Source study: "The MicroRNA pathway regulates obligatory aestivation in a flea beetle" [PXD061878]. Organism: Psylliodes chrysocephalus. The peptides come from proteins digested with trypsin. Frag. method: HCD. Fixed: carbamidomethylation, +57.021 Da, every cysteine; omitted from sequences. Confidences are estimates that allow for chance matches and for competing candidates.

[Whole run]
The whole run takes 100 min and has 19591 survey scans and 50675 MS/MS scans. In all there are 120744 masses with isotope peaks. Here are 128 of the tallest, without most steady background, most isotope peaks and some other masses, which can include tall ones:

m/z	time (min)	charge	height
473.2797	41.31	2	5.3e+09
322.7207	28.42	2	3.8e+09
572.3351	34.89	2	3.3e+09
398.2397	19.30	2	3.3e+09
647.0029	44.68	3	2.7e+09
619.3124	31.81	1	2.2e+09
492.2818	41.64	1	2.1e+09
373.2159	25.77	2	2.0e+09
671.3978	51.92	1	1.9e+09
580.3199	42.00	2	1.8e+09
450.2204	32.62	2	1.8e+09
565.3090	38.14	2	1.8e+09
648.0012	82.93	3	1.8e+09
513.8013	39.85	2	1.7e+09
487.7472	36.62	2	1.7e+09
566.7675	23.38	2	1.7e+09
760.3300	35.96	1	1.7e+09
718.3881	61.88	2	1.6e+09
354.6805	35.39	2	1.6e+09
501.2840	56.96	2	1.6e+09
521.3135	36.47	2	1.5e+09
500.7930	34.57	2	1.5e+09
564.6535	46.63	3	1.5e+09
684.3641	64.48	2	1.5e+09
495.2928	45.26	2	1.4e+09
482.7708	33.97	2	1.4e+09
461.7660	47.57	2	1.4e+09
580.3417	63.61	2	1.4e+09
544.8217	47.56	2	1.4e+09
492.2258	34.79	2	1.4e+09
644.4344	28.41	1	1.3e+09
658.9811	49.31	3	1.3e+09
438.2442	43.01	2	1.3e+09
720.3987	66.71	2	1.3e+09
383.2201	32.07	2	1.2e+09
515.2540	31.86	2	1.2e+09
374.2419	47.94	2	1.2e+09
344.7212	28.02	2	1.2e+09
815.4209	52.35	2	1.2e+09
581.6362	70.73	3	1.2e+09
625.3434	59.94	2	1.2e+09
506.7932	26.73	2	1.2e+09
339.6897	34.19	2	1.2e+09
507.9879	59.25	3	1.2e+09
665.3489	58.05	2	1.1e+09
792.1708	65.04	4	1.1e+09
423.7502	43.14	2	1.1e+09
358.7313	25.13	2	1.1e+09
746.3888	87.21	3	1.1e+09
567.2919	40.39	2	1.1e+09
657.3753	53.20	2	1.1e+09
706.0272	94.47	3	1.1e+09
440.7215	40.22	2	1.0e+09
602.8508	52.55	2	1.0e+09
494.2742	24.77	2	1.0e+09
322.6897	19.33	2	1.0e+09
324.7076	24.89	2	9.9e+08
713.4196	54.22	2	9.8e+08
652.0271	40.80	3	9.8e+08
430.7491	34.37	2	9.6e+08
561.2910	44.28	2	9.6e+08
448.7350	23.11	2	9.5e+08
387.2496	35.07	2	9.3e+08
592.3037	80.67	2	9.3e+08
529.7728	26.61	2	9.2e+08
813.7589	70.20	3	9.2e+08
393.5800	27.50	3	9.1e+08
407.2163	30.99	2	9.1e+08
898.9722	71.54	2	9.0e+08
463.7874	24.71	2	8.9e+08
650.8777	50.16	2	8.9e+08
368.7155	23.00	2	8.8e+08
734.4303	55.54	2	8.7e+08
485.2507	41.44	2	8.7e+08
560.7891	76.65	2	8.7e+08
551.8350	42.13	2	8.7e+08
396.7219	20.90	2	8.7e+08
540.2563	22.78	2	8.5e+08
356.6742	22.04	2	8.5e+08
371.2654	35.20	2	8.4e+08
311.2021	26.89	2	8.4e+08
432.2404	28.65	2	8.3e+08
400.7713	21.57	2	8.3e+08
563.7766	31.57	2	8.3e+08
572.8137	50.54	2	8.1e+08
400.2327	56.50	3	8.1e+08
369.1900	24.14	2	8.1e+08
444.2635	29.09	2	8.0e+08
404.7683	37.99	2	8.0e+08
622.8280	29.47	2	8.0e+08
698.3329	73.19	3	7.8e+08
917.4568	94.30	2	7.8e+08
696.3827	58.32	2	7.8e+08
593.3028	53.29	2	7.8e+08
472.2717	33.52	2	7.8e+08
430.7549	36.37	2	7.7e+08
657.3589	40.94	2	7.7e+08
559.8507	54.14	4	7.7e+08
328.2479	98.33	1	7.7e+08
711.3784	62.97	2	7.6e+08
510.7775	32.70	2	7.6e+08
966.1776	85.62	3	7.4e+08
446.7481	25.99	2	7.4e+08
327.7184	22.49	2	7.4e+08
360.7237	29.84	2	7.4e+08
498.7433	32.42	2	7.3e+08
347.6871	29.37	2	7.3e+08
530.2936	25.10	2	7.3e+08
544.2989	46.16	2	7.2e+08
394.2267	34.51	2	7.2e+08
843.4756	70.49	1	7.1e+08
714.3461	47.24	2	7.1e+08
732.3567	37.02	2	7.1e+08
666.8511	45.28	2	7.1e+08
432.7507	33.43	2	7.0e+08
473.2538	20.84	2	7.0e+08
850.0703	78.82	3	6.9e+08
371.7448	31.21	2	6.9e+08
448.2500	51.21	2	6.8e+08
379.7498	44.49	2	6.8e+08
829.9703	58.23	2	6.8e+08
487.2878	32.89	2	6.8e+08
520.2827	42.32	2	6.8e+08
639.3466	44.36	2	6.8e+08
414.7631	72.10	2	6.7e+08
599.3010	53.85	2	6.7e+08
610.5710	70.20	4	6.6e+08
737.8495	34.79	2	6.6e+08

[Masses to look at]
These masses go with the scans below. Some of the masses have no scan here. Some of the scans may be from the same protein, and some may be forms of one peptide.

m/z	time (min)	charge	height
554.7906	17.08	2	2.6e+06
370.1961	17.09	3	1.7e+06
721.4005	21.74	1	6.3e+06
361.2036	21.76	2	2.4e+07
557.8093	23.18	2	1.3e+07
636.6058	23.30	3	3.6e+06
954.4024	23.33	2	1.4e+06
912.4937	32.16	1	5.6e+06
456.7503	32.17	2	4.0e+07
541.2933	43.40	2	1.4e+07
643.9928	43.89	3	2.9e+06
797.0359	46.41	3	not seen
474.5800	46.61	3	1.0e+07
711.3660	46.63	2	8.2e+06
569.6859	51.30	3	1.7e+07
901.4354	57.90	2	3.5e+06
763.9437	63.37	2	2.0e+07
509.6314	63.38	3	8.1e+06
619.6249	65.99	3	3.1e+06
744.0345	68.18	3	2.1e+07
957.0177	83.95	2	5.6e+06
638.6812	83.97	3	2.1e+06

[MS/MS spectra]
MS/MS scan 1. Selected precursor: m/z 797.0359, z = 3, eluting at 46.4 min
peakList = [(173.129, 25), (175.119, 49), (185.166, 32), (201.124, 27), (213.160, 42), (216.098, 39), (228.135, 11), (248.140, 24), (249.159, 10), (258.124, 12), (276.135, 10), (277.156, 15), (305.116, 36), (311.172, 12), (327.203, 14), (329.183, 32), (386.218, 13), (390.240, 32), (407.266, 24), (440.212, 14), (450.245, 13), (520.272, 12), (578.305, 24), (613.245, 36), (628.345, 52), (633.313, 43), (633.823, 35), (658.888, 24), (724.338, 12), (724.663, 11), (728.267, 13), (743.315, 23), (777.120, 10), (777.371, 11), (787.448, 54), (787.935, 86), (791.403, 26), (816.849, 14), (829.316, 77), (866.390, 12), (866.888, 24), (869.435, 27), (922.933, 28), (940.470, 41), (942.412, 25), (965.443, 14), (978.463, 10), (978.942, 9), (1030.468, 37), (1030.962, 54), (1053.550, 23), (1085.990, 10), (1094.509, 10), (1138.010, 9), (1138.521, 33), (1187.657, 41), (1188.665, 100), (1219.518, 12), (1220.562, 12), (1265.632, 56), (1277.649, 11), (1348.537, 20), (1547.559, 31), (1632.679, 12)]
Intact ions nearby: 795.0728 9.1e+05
Peak assignments: y1 +R 175.12 | y4 +CYD 613.25 | y5 +D 728.27 | y6 +T 829.32 | y7 +I 942.41 | y9 +NY 1219.52 | y10 +E 1348.54 | y11^2 +H 743.32 | y12 +F 1632.68 | y12^2 816.85 | y13^2 +V 866.39 | y14^2 +L 922.93 | y16^2 +SQ 1030.47 | y17^2 +Q 1094.51 | y18^2 +S 1138.01 | b2 +LS 201.12 | b3 +Q 329.18 | y17-17^2 1085.99 | b3-18 311.17 | b11-18 1265.63 | b11-18^2 633.31 | b11-17^2 633.82 | a2 173.13 | y13^2+i 866.89 | y16^2+i 1030.96 | y18^2+i 1138.52
Match: LSQSQLVFHENYITDCYDR via the M+1 peak 98%
From: ubiquitinyl hydrolase 1 (PSYICH_LOCUS11380, A0A9P0D6B1)

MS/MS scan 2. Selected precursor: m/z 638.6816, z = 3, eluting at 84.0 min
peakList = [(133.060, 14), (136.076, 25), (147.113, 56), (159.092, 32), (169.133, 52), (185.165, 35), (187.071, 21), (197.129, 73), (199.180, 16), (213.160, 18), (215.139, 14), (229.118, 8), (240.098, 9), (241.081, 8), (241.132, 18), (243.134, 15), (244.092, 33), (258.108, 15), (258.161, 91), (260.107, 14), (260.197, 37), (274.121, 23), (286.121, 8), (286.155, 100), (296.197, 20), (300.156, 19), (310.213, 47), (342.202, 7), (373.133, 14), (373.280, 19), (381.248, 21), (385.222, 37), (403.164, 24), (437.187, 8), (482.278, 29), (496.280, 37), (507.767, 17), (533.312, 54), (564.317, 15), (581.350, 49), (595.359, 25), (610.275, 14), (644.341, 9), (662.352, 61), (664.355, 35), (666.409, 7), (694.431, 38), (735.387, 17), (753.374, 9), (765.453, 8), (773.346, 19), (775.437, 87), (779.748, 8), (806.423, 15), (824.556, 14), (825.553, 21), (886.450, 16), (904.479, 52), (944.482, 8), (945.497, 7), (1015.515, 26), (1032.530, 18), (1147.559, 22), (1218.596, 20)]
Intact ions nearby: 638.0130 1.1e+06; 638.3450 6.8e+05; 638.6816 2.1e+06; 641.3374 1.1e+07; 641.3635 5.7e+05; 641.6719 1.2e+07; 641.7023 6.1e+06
Peak assignments: y1 +K 147.11 | y2 +L 260.20 | y3 +L 373.28 | y4 +C 533.31 | y5 +E 662.35 | y6 +L 775.44 | y7 +E 904.48 | y8 +Q 1032.53 | y9 +D 1147.56 | y10 +A 1218.60 | b2 +WV 286.16 | b3 +V 385.22 | b4 +P 482.28 | b5 +V 581.35 | b6 +L 694.43 | b7 +A 765.45 | y5-18 644.34 | y8-17 1015.52 | y8-18^2 507.77 | a2 258.16 | internal-VP-28 169.13 | internal-VL-28 185.17 | internal-AD 187.07 | internal-VP 197.13 | internal-VL 213.16 | internal-EL-28 215.14 | internal-QE-18 240.10 | internal-EL 243.13 | internal-DQ 244.09 | internal-QE 258.11 | internal-CL 274.12 | internal-VVP 296.20 | internal-LAD 300.16 | internal-PVL 310.21 | internal-DQE 373.13 | internal-PVLA 381.25 | internal-LEC 403.16 | imm. W 159.09
Match: WVVPVLADQELECLLK via the M+2 peak 99%
From: ubiquitinyl hydrolase 1 (PSYICH_LOCUS11380, A0A9P0D6B1)

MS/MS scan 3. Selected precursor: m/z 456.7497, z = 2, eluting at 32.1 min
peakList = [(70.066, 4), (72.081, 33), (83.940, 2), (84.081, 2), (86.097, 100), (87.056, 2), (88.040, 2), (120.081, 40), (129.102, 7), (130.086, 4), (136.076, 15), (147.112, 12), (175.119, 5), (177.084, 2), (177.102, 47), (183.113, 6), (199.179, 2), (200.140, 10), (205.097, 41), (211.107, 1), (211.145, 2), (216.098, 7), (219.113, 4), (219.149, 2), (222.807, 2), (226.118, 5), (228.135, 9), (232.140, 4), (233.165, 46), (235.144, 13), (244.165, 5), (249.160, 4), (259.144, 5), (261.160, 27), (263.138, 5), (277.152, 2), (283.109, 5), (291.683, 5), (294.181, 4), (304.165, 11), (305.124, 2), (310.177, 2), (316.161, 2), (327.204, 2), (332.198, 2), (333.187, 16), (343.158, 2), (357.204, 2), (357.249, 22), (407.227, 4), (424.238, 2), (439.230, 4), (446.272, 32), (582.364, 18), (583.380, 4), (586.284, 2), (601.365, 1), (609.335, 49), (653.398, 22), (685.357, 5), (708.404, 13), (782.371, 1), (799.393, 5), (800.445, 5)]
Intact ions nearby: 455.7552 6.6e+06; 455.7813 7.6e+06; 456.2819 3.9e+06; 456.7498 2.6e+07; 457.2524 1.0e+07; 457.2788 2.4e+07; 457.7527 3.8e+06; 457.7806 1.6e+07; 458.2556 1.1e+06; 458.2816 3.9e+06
Peak assignments: y1 +R 175.12 | y2 +G 232.14 | y3 +T 333.19 | y4 +I 446.27 | y5 +Y 609.34 | y6 +V 708.40 | b2 +GF 205.10 | b3 +V 304.17 | y3-17 316.16 | a2 177.10 | internal-VY-28 235.14 | internal-YI-28 249.16 | internal-VY 263.14 | internal-YI 277.15 | imm. V 72.08 | imm. L/I 86.10 | imm. F 120.08 | imm. Y 136.08
Match: GFVYITGR 99%
From: long-chain-fatty-acid--CoA ligase (PSYICH_LOCUS13711, A0A9P0D114)
Probably mixed in: LFAPQPLK [z=2] - y1 147.11 | b2 261.16 | b3 332.20 | y3 357.25 | y5 582.36 | y6 653.40

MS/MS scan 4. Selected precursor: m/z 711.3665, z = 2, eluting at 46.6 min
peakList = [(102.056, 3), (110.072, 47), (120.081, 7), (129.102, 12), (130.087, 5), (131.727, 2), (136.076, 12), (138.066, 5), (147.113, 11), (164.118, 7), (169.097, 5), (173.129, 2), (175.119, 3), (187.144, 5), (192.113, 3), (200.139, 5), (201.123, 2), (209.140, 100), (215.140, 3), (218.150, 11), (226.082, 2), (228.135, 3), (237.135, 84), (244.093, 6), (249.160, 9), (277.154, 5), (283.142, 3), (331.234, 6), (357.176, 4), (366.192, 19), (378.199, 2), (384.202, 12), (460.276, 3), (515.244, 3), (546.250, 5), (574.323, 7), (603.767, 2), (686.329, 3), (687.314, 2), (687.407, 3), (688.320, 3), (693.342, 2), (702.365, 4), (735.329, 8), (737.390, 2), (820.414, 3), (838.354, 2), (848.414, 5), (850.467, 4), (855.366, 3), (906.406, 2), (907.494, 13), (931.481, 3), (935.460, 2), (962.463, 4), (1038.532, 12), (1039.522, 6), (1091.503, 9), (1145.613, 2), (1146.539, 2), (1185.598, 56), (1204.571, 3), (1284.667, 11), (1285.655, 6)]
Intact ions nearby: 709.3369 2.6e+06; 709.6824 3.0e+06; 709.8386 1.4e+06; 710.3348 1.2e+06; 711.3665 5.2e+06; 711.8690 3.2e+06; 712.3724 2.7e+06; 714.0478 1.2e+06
Peak assignments: y1 +K 147.11 | y2 +A 218.15 | y3 +L 331.23 | y4 +E 460.28 | y5 +N 574.32 | y6 +L 687.41 | y7 +Y 850.47 | y8 +G 907.49 | y9 +M 1038.53 | y10 +F 1185.60 | y11 +V 1284.67 | b2 +HV 237.14 | b3 +F 384.20 | b4 +M 515.24 | b6 +GY 735.33 | b7 +L 848.41 | b8 +N 962.46 | b9 +E 1091.50 | b9^2 546.25 | b10 +L 1204.57 | y1-18 129.10 | y1-17 130.09 | y2-18 200.14 | y2-17 201.12 | b3-18 366.19 | a2 209.14 | a7 820.41 | p-18^2 702.37 | internal-NE-18 226.08 | internal-LN 228.14 | internal-NE 244.09 | internal-YL-28 249.16 | internal-YL 277.15 | internal-LNE 357.18 | imm. E 102.06 | imm. H 110.07 | imm. F 120.08 | imm. Y 136.08
Match: HVFMGYLNELAK 99%
From: long-chain-fatty-acid--CoA ligase (PSYICH_LOCUS13711, A0A9P0D114)

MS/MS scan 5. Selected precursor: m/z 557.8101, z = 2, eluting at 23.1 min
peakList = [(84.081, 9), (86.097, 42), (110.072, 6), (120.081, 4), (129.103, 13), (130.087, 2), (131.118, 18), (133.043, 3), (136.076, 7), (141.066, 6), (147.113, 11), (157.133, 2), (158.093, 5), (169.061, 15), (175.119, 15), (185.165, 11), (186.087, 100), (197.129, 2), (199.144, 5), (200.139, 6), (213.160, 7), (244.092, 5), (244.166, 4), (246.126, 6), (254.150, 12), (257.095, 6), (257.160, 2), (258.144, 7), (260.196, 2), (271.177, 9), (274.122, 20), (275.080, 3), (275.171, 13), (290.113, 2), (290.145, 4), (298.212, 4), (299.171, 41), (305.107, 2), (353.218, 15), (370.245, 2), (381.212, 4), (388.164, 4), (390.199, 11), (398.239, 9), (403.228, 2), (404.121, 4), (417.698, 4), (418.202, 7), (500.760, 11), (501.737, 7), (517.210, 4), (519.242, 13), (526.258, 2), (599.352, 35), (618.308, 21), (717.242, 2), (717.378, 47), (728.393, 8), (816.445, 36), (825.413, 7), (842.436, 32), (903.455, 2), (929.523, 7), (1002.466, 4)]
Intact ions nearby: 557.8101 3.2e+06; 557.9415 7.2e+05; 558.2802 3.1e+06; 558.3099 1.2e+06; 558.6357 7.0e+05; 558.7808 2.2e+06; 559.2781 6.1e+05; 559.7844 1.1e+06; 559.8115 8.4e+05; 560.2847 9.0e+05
Peak assignments: y1 +K 147.11 | y2 +Q 275.17 | y3 +D 390.20 | y4 +E 519.24 | y5 +V 618.31 | y6 +V 717.38 | y7 +V 816.45 | y8 +I 929.52 | b2 +AN 186.09 | b3 +I 299.17 | b4 +V 398.24 | y1-18 129.10 | y1-17 130.09 | y2-18 257.16 | y2-17 258.14 | b2-17 169.06 | b4-17 381.21 | a2 158.09 | a3 271.18 | a4 370.25 | internal-IV-28 185.17 | internal-VV 199.14 | internal-IV 213.16 | internal-DQ 244.09 | internal-VVV 298.21 | imm. K-17 84.08 | imm. L/I 86.10
Match: ANIVVVEDQK 99%
From: long-chain-fatty-acid--CoA ligase (PSYICH_LOCUS13711, A0A9P0D114)

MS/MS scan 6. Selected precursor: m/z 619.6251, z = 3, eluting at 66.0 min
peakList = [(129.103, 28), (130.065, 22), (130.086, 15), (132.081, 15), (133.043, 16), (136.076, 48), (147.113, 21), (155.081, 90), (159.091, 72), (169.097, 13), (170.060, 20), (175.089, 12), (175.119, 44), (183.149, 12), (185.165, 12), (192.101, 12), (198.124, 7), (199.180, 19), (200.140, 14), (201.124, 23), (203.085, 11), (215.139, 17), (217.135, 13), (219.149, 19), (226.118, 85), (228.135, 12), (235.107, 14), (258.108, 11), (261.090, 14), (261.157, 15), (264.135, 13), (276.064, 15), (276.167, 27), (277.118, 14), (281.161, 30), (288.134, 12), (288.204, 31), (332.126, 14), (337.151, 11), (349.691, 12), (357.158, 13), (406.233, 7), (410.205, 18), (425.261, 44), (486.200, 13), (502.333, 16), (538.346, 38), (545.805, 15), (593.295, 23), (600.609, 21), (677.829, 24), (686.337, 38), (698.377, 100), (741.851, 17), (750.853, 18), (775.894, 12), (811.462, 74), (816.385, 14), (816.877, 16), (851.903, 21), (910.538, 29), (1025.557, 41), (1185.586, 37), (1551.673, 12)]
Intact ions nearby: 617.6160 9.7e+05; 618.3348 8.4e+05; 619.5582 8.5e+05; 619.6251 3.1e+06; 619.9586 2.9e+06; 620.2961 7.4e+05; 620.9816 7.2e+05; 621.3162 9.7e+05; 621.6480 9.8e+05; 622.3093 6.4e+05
Peak assignments: y1 +R 175.12 | y2 +L 288.20 | y3 +H 425.26 | y4 +L 538.35 | y5 +C 698.38 | y5^2 349.69 | y6 +L 811.46 | y6^2 406.23 | y7 +V 910.54 | y8 +D 1025.56 | y9 +C 1185.59 | y9^2 593.30 | y10^2 +W 686.34 | y11^2 +E 750.85 | y12^2 +M 816.39 | y13^2 +A 851.90 | b2 +GP 155.08 | b3 +A 226.12 | b4 +M 357.16 | b5 +E 486.20 | y10-17^2 677.83 | y11-18^2 741.85 | a3 198.12 | internal-PA 169.10 | internal-AM-28 175.09 | internal-AM 203.09 | internal-ME 261.09 | internal-CD 276.06 | internal-AME 332.13 | imm. C(cam) 133.04 | imm. W 159.09
Match: GPAMEWCDVLCLHLR 99%
From: ubiquitinyl hydrolase 1 (PSYICH_LOCUS11380, A0A9P0D6B1)

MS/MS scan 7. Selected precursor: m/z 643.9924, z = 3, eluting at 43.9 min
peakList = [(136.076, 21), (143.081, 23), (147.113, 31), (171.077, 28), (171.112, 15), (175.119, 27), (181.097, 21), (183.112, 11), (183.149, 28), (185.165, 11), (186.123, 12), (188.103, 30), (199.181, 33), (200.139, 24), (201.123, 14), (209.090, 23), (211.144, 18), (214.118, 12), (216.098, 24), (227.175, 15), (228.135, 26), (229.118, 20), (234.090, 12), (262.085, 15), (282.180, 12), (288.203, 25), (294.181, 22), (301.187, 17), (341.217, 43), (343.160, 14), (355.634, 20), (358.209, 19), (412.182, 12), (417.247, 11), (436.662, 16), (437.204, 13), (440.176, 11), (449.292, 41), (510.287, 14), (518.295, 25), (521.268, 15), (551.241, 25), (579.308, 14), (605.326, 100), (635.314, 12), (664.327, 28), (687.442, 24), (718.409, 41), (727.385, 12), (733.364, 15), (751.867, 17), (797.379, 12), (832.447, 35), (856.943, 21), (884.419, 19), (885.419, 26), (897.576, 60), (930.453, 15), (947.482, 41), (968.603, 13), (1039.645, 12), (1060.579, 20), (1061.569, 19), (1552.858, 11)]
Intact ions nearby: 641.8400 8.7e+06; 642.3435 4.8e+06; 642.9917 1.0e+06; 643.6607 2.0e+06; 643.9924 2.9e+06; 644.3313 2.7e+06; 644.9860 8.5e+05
Peak assignments: y1 +K 147.11 | y6 687.44 | y8 +PL 897.58 | y8^2 449.29 | y9 +A 968.60 | y10 +A 1039.65 | b2 +CT 262.09 | a2 234.09 | imm. Y 136.08
Match: CTYFCSAAAPLAVEIKK via the M+1 peak 85%
From: long-chain-fatty-acid--CoA ligase (PSYICH_LOCUS13711, A0A9P0D114)

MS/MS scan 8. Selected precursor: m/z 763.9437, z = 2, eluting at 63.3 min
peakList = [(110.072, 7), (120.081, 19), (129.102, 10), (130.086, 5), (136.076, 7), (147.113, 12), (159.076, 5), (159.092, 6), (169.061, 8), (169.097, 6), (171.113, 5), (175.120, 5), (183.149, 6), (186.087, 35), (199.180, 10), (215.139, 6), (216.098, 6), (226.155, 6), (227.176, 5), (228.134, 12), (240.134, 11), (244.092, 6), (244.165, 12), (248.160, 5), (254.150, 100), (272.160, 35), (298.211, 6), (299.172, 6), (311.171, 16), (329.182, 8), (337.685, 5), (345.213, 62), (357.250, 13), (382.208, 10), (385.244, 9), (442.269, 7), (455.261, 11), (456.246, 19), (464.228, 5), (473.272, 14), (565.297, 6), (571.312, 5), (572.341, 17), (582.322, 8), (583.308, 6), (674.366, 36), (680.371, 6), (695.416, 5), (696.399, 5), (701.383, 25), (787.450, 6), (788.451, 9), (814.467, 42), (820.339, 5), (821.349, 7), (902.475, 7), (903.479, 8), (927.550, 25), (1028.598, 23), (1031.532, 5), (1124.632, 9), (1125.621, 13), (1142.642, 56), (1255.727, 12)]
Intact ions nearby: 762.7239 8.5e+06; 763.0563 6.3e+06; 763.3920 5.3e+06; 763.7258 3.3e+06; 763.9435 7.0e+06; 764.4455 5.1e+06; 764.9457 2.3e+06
Peak assignments: y1 +K 147.11 | y2 +T 248.16 | y3 +P 345.21 | y4 +Q 473.27 | y5 +V 572.34 | y6 +E 701.38 | y7 +L 814.47 | y8 +L 927.55 | y9 +T 1028.60 | y10 +N 1142.64 | y11 +I 1255.73 | b2 +GT 159.08 | b3 +L 272.16 | b4 +I 385.24 | y1-18 129.10 | y1-17 130.09 | y4-18 455.26 | y4-17 456.25 | y10-18 1124.63 | y10-17 1125.62 | b3-18 254.15 | b6-18 582.32 | b6-17 583.31 | b7-18 695.42 | b7-17 696.40 | a3 244.17 | a4 357.25 | internal-LI-28 199.18 | internal-TL 215.14 | internal-NT 216.10 | internal-LI 227.18 | internal-IN 228.13 | internal-INT-18 311.17 | internal-INT 329.18 | internal-TLIN 442.27
Match: GTLINTLLEVQPTK 99%
From: long-chain-fatty-acid--CoA ligase (PSYICH_LOCUS13711, A0A9P0D114)

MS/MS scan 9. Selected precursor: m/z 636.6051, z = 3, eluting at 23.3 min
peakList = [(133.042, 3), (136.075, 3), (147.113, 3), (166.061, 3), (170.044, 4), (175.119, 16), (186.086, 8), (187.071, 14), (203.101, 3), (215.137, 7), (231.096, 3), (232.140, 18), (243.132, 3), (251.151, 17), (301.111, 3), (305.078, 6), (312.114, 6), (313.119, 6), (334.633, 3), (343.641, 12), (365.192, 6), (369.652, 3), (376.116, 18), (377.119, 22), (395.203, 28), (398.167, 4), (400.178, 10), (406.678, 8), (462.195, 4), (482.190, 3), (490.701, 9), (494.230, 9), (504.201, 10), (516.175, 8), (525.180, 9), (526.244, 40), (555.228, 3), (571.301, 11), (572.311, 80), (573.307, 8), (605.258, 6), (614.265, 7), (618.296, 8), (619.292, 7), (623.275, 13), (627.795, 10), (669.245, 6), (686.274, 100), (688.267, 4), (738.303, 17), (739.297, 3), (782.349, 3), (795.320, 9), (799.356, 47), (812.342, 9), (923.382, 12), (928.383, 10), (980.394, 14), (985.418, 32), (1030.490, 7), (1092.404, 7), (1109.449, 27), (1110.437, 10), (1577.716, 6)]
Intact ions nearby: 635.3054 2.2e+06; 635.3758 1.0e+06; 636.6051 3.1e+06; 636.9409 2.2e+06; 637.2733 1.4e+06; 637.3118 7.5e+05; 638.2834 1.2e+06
Peak assignments: y1 +R 175.12 | y2 +G 232.14 | y3 +Y 395.20 | y4 +M 526.24 | y5 +C 686.27 | y5^2 343.64 | y6 +I 799.36 | y6^2 400.18 | y7 +E 928.38 | y8 +G 985.42 | b2 +IH 251.15 | b3 +N 365.19 | b4 +E 494.23 | b5 +E 623.28 | b6 +D 738.30 | b6^2 369.65 | b7 +G 795.32 | b7^2 398.17 | b8 +Q 923.38 | b8^2 462.20 | b9 +G 980.39 | b9^2 490.70 | b10 +E 1109.45 | b10^2 555.23 | y5-17 669.25 | b5-18 605.26 | b9-17^2 482.19 | b10-17 1092.40 | internal-GQ 186.09 | internal-GE 187.07 | internal-EI-28 215.14 | internal-EI 243.13 | internal-DGQ 301.11 | imm. C(cam) 133.04 | imm. Y 136.08
Match: IHNEEDGQGEICMYGR 99%
From: long-chain-fatty-acid--CoA ligase (PSYICH_LOCUS13711, A0A9P0D114)

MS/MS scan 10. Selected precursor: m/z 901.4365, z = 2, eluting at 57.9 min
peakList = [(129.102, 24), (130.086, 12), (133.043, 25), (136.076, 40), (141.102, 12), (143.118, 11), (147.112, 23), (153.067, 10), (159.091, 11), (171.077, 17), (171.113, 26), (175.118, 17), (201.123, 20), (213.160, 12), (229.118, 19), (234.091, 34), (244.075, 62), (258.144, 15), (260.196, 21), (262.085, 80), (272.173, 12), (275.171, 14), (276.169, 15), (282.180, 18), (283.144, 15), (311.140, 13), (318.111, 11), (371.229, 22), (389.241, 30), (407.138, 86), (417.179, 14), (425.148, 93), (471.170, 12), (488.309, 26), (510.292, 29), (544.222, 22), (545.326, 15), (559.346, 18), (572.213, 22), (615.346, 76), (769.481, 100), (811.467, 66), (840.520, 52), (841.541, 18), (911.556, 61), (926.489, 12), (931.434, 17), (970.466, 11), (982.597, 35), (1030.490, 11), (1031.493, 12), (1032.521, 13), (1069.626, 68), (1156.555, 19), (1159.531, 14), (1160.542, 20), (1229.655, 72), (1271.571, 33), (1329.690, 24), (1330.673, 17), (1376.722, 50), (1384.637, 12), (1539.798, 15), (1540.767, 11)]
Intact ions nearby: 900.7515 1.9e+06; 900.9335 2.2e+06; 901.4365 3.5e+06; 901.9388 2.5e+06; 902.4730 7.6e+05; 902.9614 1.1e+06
Peak assignments: y1 +K 147.11 | y2 +I 260.20 | y3 +E 389.24 | y4 +V 488.31 | y5 +A 559.35 | y7 +PL 769.48 | y8 +A 840.52 | y9 +A 911.56 | y10 +A 982.60 | y11 +S 1069.63 | y12 +C 1229.66 | y13 +F 1376.72 | y14 +Y 1539.80 | b2 +CT 262.09 | b3 +Y 425.15 | b4 +F 572.21 | y1-18 129.10 | y1-17 130.09 | y3-18 371.23 | b2-18 244.08 | b3-18 407.14 | a1 133.04 | a2 234.09 | a4 544.22 | internal-AV-28 143.12 | internal-AV 171.11 | internal-VE-28 201.12 | internal-VE 229.12 | internal-APL 282.18 | internal-YF-28 283.14 | internal-YF 311.14 | internal-YFC 471.17 | internal-PLAVE 510.29 | imm. Y 136.08
Match: CTYFCSAAAPLAVEIK via the M+1 peak 99%
From: long-chain-fatty-acid--CoA ligase (PSYICH_LOCUS13711, A0A9P0D114)

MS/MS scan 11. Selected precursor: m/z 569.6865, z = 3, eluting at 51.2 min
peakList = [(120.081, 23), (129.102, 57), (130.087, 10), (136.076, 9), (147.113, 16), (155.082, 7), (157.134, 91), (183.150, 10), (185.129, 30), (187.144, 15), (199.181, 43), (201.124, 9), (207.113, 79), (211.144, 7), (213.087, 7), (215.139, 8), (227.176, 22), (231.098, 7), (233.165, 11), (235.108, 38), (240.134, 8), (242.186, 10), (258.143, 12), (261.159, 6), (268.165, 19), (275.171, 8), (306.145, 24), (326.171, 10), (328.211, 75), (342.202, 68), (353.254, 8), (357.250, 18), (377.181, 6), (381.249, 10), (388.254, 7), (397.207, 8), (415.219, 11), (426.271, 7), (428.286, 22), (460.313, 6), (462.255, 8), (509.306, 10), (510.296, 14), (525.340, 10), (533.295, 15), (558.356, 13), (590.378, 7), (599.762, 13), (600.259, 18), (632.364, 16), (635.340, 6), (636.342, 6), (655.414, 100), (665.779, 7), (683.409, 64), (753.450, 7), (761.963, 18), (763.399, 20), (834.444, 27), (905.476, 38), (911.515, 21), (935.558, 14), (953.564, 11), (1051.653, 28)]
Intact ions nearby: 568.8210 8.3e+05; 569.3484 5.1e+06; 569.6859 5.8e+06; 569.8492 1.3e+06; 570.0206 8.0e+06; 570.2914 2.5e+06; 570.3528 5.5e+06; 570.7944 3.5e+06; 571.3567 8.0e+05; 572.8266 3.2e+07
Peak assignments: y1 +K 147.11 | y2 +Q 275.17 | y3 +L 388.25 | y5 +GL 558.36 | y6 +P 655.41 | y6^2 328.21 | y10 1051.65 | y11^2 +K 590.38 | y14^2 +ETI 761.96 | b2 +AI 185.13 | b4 +ET 415.22 | b7 +IKP 753.45 | b9 +IS 953.56 | y1-18 129.10 | y1-17 130.09 | y2-17 258.14 | b4-18 397.21 | b5-18 510.30 | b9-18 935.56 | a2 157.13 | internal-PGL 268.17 | internal-PGLL 381.25 | internal-KPIS 426.27 | internal-PGLLQ 509.31
Match: AIETIKPISVPGLLQK 99%
From: long-chain-fatty-acid--CoA ligase (PSYICH_LOCUS13711, A0A9P0D114)
Probably mixed in: SFAAMVASLDK [z=2] - b2 235.11 | b3 306.15 | b4 377.18 | y4 462.26 | y5 533.30 | y6 632.36 | y7 763.40 | y8 834.44 | y9 905.48

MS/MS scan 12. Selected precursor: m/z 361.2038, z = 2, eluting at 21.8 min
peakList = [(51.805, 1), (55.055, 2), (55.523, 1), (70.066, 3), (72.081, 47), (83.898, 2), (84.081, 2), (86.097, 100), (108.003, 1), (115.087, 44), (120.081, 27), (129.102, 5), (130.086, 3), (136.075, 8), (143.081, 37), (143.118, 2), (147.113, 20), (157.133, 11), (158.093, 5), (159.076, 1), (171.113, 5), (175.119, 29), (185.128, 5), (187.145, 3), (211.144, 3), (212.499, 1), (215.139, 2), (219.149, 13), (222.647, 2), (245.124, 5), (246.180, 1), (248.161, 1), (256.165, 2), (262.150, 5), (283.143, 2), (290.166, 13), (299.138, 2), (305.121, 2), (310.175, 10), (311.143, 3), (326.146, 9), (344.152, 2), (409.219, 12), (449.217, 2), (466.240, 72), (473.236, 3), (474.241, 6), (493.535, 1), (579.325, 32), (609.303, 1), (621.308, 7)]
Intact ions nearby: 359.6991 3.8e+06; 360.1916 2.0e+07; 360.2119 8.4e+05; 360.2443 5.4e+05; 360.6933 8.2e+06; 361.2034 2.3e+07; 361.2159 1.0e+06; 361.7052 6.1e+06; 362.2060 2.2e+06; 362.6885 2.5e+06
Peak assignments: y1 +R 175.12 | y2 +S 262.15 | y3 +F 409.22 | y4 +G 466.24 | y5 +L 579.33 | y5^2 290.17 | b2 +AA 143.08 | b3 +L 256.17 | y1-17 158.09 | y2-17 245.12 | y4-17 449.22 | a2 115.09 | internal-LG-28 143.12 | internal-AL-28 157.13 | internal-LG 171.11 | internal-AL 185.13 | imm. L/I 86.10 | imm. F 120.08
Match: AALGFSR 98%
From: long-chain-fatty-acid--CoA ligase (PSYICH_LOCUS13711, A0A9P0D114)

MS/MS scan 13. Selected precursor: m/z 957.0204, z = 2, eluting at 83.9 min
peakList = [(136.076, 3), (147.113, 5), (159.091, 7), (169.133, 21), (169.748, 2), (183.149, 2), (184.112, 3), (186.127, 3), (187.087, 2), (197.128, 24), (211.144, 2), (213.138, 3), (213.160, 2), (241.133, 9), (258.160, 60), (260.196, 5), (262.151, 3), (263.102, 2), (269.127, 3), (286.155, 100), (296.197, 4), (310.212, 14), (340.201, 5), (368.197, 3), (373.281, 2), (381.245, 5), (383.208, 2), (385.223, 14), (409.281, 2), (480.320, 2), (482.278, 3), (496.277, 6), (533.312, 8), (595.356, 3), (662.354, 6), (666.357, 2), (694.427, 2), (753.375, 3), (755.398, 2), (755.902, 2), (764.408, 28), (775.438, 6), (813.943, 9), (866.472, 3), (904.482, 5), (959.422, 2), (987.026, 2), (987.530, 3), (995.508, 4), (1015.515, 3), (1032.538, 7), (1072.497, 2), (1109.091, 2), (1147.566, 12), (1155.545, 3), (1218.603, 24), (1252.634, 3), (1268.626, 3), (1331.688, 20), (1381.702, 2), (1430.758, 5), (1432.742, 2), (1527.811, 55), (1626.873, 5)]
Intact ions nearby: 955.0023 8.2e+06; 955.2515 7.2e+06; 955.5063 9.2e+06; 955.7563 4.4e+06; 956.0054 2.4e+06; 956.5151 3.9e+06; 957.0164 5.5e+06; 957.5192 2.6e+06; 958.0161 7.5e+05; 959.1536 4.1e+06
Peak assignments: y1 +K 147.11 | y2 +L 260.20 | y3 +L 373.28 | y4 +C 533.31 | y5 +E 662.35 | y6 +L 775.44 | y7 +E 904.48 | y8 +Q 1032.54 | y9 +D 1147.57 | y10 +A 1218.60 | y11 +L 1331.69 | y12 +V 1430.76 | y13 +P 1527.81 | y13^2 764.41 | y14 +V 1626.87 | y14^2 813.94 | b2 +WV 286.16 | b3 +V 385.22 | b4 +P 482.28 | b6 +VL 694.43 | y8-17 1015.52 | y13-18^2 755.40 | y13-17^2 755.90 | a2 258.16 | internal-VP-28 169.13 | internal-VP 197.13 | internal-VL 213.16 | internal-VVP 296.20 | internal-PVL 310.21 | internal-VPVL 409.28 | internal-PVLAD 496.28 | imm. W 159.09
Match: WVVPVLADQELECLLK via the M+1 peak 99%
From: ubiquitinyl hydrolase 1 (PSYICH_LOCUS11380, A0A9P0D6B1)

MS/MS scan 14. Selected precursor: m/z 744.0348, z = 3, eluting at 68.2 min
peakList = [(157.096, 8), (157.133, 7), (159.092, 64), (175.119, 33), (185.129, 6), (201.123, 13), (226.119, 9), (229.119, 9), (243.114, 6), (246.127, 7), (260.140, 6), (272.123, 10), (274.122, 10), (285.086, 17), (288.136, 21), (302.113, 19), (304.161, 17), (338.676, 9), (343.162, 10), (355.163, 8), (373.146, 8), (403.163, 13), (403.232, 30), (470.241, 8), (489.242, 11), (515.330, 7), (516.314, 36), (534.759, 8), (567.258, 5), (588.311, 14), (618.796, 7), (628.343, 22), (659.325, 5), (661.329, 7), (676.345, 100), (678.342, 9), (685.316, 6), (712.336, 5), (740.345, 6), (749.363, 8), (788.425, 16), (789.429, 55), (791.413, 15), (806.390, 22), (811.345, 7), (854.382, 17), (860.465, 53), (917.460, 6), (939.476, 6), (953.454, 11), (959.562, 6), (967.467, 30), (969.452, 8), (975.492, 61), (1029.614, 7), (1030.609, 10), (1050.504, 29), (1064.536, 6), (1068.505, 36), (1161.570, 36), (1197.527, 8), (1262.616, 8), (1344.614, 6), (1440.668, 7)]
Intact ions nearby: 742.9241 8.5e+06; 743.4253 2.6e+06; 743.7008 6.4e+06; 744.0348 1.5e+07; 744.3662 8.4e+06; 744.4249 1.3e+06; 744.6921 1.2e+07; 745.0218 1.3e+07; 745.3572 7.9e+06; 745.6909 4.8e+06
Peak assignments: y1 +R 175.12 | y2 +E 304.16 | y3 +V 403.23 | y4 +I 516.31 | y5 +C 676.35 | y5^2 338.68 | y6 +L 789.43 | y7 +A 860.47 | y8 +D 975.49 | y9 +W 1161.57 | y10 +T 1262.62 | b2 +GV 157.10 | b3 +M 288.14 | b7 740.35 | b8 +N 854.38 | b9 +L 967.47 | b10 +T 1068.51 | b10^2 534.76 | b12^2 +WD 685.32 | b13 +A 1440.67 | y5-17 659.33 | b5-18 470.24 | b10-18 1050.50 | b11-18^2 618.80 | a3 260.14 | a9 939.48 | internal-AL-28 157.13 | internal-AL 185.13 | internal-LS 201.12 | internal-VE 229.12 | internal-LC-28 246.13 | internal-LC 274.12 | internal-WD 302.11 | internal-DNL 343.16 | internal-TWD 403.16 | imm. W 159.09
Match: GVMLSHDNLTWDALCIVER via the M+1 peak 99%
From: long-chain-fatty-acid--CoA ligase (PSYICH_LOCUS13711, A0A9P0D114)

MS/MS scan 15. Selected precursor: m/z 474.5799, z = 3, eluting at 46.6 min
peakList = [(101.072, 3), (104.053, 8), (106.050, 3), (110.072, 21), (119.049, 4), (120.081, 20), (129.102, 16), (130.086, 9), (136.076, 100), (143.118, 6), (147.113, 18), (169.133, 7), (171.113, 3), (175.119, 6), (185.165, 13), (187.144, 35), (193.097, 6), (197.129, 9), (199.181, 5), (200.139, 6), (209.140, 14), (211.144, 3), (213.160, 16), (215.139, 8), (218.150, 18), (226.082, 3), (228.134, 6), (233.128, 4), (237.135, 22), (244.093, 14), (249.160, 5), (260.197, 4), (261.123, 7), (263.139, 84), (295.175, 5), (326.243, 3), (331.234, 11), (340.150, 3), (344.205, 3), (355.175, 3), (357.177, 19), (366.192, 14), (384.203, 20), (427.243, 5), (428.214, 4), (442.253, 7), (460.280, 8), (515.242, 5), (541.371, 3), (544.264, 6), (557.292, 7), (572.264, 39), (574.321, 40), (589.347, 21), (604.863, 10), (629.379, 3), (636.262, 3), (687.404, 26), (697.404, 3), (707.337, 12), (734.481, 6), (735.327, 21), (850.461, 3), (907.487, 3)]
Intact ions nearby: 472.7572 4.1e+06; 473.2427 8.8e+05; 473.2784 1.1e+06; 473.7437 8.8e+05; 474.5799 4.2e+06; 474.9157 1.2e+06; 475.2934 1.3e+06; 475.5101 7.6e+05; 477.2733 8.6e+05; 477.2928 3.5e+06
Same neutral mass as scan 4, in a different charge state and at about the same time. Recurring here: scan 4's y1, y2, y3, y4, y5, y6, y7 and y8.
Peak assignments: y1 +K 147.11 | y2 +A 218.15 | y3 +L 331.23 | y4 +E 460.28 | y5 +N 574.32 | y6 +L 687.40 | y6^2 344.21 | y7 +Y 850.46 | y8 +G 907.49 | b2 +HV 237.14 | b3 +F 384.20 | b4 +M 515.24 | b5 +G 572.26 | b6 +Y 735.33 | y1-18 129.10 | y1-17 130.09 | y2-18 200.14 | y5-17 557.29 | b3-18 366.19 | a2 209.14 | a6 707.34 | internal-NE-18 226.08 | internal-LN 228.13 | internal-NE 244.09 | internal-LNE 357.18 | internal-NELA 428.21 | imm. M 104.05 | imm. H 110.07 | imm. F 120.08 | imm. Y 136.08
Match: HVFMGYLNELAK 99%
From: long-chain-fatty-acid--CoA ligase (PSYICH_LOCUS13711, A0A9P0D114)

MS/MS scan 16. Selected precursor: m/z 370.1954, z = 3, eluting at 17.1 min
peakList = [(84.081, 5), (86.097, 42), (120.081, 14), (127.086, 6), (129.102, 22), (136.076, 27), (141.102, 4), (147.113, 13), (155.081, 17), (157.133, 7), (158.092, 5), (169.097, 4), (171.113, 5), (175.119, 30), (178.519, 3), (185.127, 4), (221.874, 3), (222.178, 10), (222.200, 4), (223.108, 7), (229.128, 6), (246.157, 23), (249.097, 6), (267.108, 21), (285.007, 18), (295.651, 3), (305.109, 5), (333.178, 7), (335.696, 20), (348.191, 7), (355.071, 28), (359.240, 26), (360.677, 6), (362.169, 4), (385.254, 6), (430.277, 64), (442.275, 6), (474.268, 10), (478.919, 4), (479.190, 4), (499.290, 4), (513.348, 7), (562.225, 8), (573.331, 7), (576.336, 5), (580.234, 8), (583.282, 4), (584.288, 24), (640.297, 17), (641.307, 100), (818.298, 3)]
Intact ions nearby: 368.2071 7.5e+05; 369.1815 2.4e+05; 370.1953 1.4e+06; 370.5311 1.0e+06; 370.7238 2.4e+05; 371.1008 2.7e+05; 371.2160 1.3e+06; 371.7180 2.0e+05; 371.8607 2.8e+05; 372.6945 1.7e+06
Peak assignments: y1 +R 175.12 | y2 +A 246.16 | y3 +L 359.24 | y4 +A 430.28 | b2 +EH 267.11 | b4 +PD 479.19 | b5 +T 580.23 | y1-17 158.09 | y2-17 229.13 | b2-18 249.10 | b5-18 562.23 | imm. L/I 86.10
Match: EHPDTVALAR 98%
From: long-chain-fatty-acid--CoA ligase (PSYICH_LOCUS13711, A0A9P0D114)

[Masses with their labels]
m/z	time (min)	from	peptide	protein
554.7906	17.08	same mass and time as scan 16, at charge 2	EHPDTVALAR	long-chain-fatty-acid--CoA ligase (A0A9P0D114)
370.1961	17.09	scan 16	EHPDTVALAR	long-chain-fatty-acid--CoA ligase (A0A9P0D114)
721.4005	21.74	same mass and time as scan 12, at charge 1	AALGFSR	long-chain-fatty-acid--CoA ligase (A0A9P0D114)
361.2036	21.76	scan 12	AALGFSR	long-chain-fatty-acid--CoA ligase (A0A9P0D114)
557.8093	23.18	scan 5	ANIVVVEDQK	long-chain-fatty-acid--CoA ligase (A0A9P0D114)
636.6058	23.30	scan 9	IHNEEDGQGEICMYGR	long-chain-fatty-acid--CoA ligase (A0A9P0D114)
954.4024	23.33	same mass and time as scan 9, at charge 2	IHNEEDGQGEICMYGR	long-chain-fatty-acid--CoA ligase (A0A9P0D114)
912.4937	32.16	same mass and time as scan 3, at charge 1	GFVYITGR	long-chain-fatty-acid--CoA ligase (A0A9P0D114)
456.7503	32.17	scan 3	GFVYITGR	long-chain-fatty-acid--CoA ligase (A0A9P0D114)
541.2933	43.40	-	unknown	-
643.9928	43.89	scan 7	CTYFCSAAAPLAVEIKK via the M+1 peak	long-chain-fatty-acid--CoA ligase (A0A9P0D114)
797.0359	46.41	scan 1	LSQSQLVFHENYITDCYDR via the M+1 peak	ubiquitinyl hydrolase 1 (A0A9P0D6B1)
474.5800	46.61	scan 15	HVFMGYLNELAK	long-chain-fatty-acid--CoA ligase (A0A9P0D114)
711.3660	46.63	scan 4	HVFMGYLNELAK	long-chain-fatty-acid--CoA ligase (A0A9P0D114)
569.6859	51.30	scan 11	AIETIKPISVPGLLQK	long-chain-fatty-acid--CoA ligase (A0A9P0D114)
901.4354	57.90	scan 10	CTYFCSAAAPLAVEIK via the M+1 peak	long-chain-fatty-acid--CoA ligase (A0A9P0D114)
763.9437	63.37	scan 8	GTLINTLLEVQPTK	long-chain-fatty-acid--CoA ligase (A0A9P0D114)
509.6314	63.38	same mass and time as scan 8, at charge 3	GTLINTLLEVQPTK	long-chain-fatty-acid--CoA ligase (A0A9P0D114)
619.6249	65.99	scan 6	GPAMEWCDVLCLHLR	ubiquitinyl hydrolase 1 (A0A9P0D6B1)
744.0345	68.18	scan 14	GVMLSHDNLTWDALCIVER via the M+1 peak	long-chain-fatty-acid--CoA ligase (A0A9P0D114)
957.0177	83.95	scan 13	WVVPVLADQELECLLK via the M+1 peak	ubiquitinyl hydrolase 1 (A0A9P0D6B1)
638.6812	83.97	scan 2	WVVPVLADQELECLLK via the M+2 peak	ubiquitinyl hydrolase 1 (A0A9P0D6B1)

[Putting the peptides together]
- Scans 1, 2, 6 and 13: 3 peptides of ubiquitinyl hydrolase 1 (PSYICH_LOCUS11380, A0A9P0D6B1). These scans cover residues 58-73, 778-796 and 2010-2024 of its 2473 residues.
- Scans 3, 4, 5, 7, 8, 9, 10, 11, 12, 14, 15 and 16: 11 peptides of long-chain-fatty-acid--CoA ligase (PSYICH_LOCUS13711, A0A9P0D114). These scans cover residues 93-108, 112-121, 202-211, 286-304, 351-364, 432-455, 501-528 and 551-558 of its 714 residues.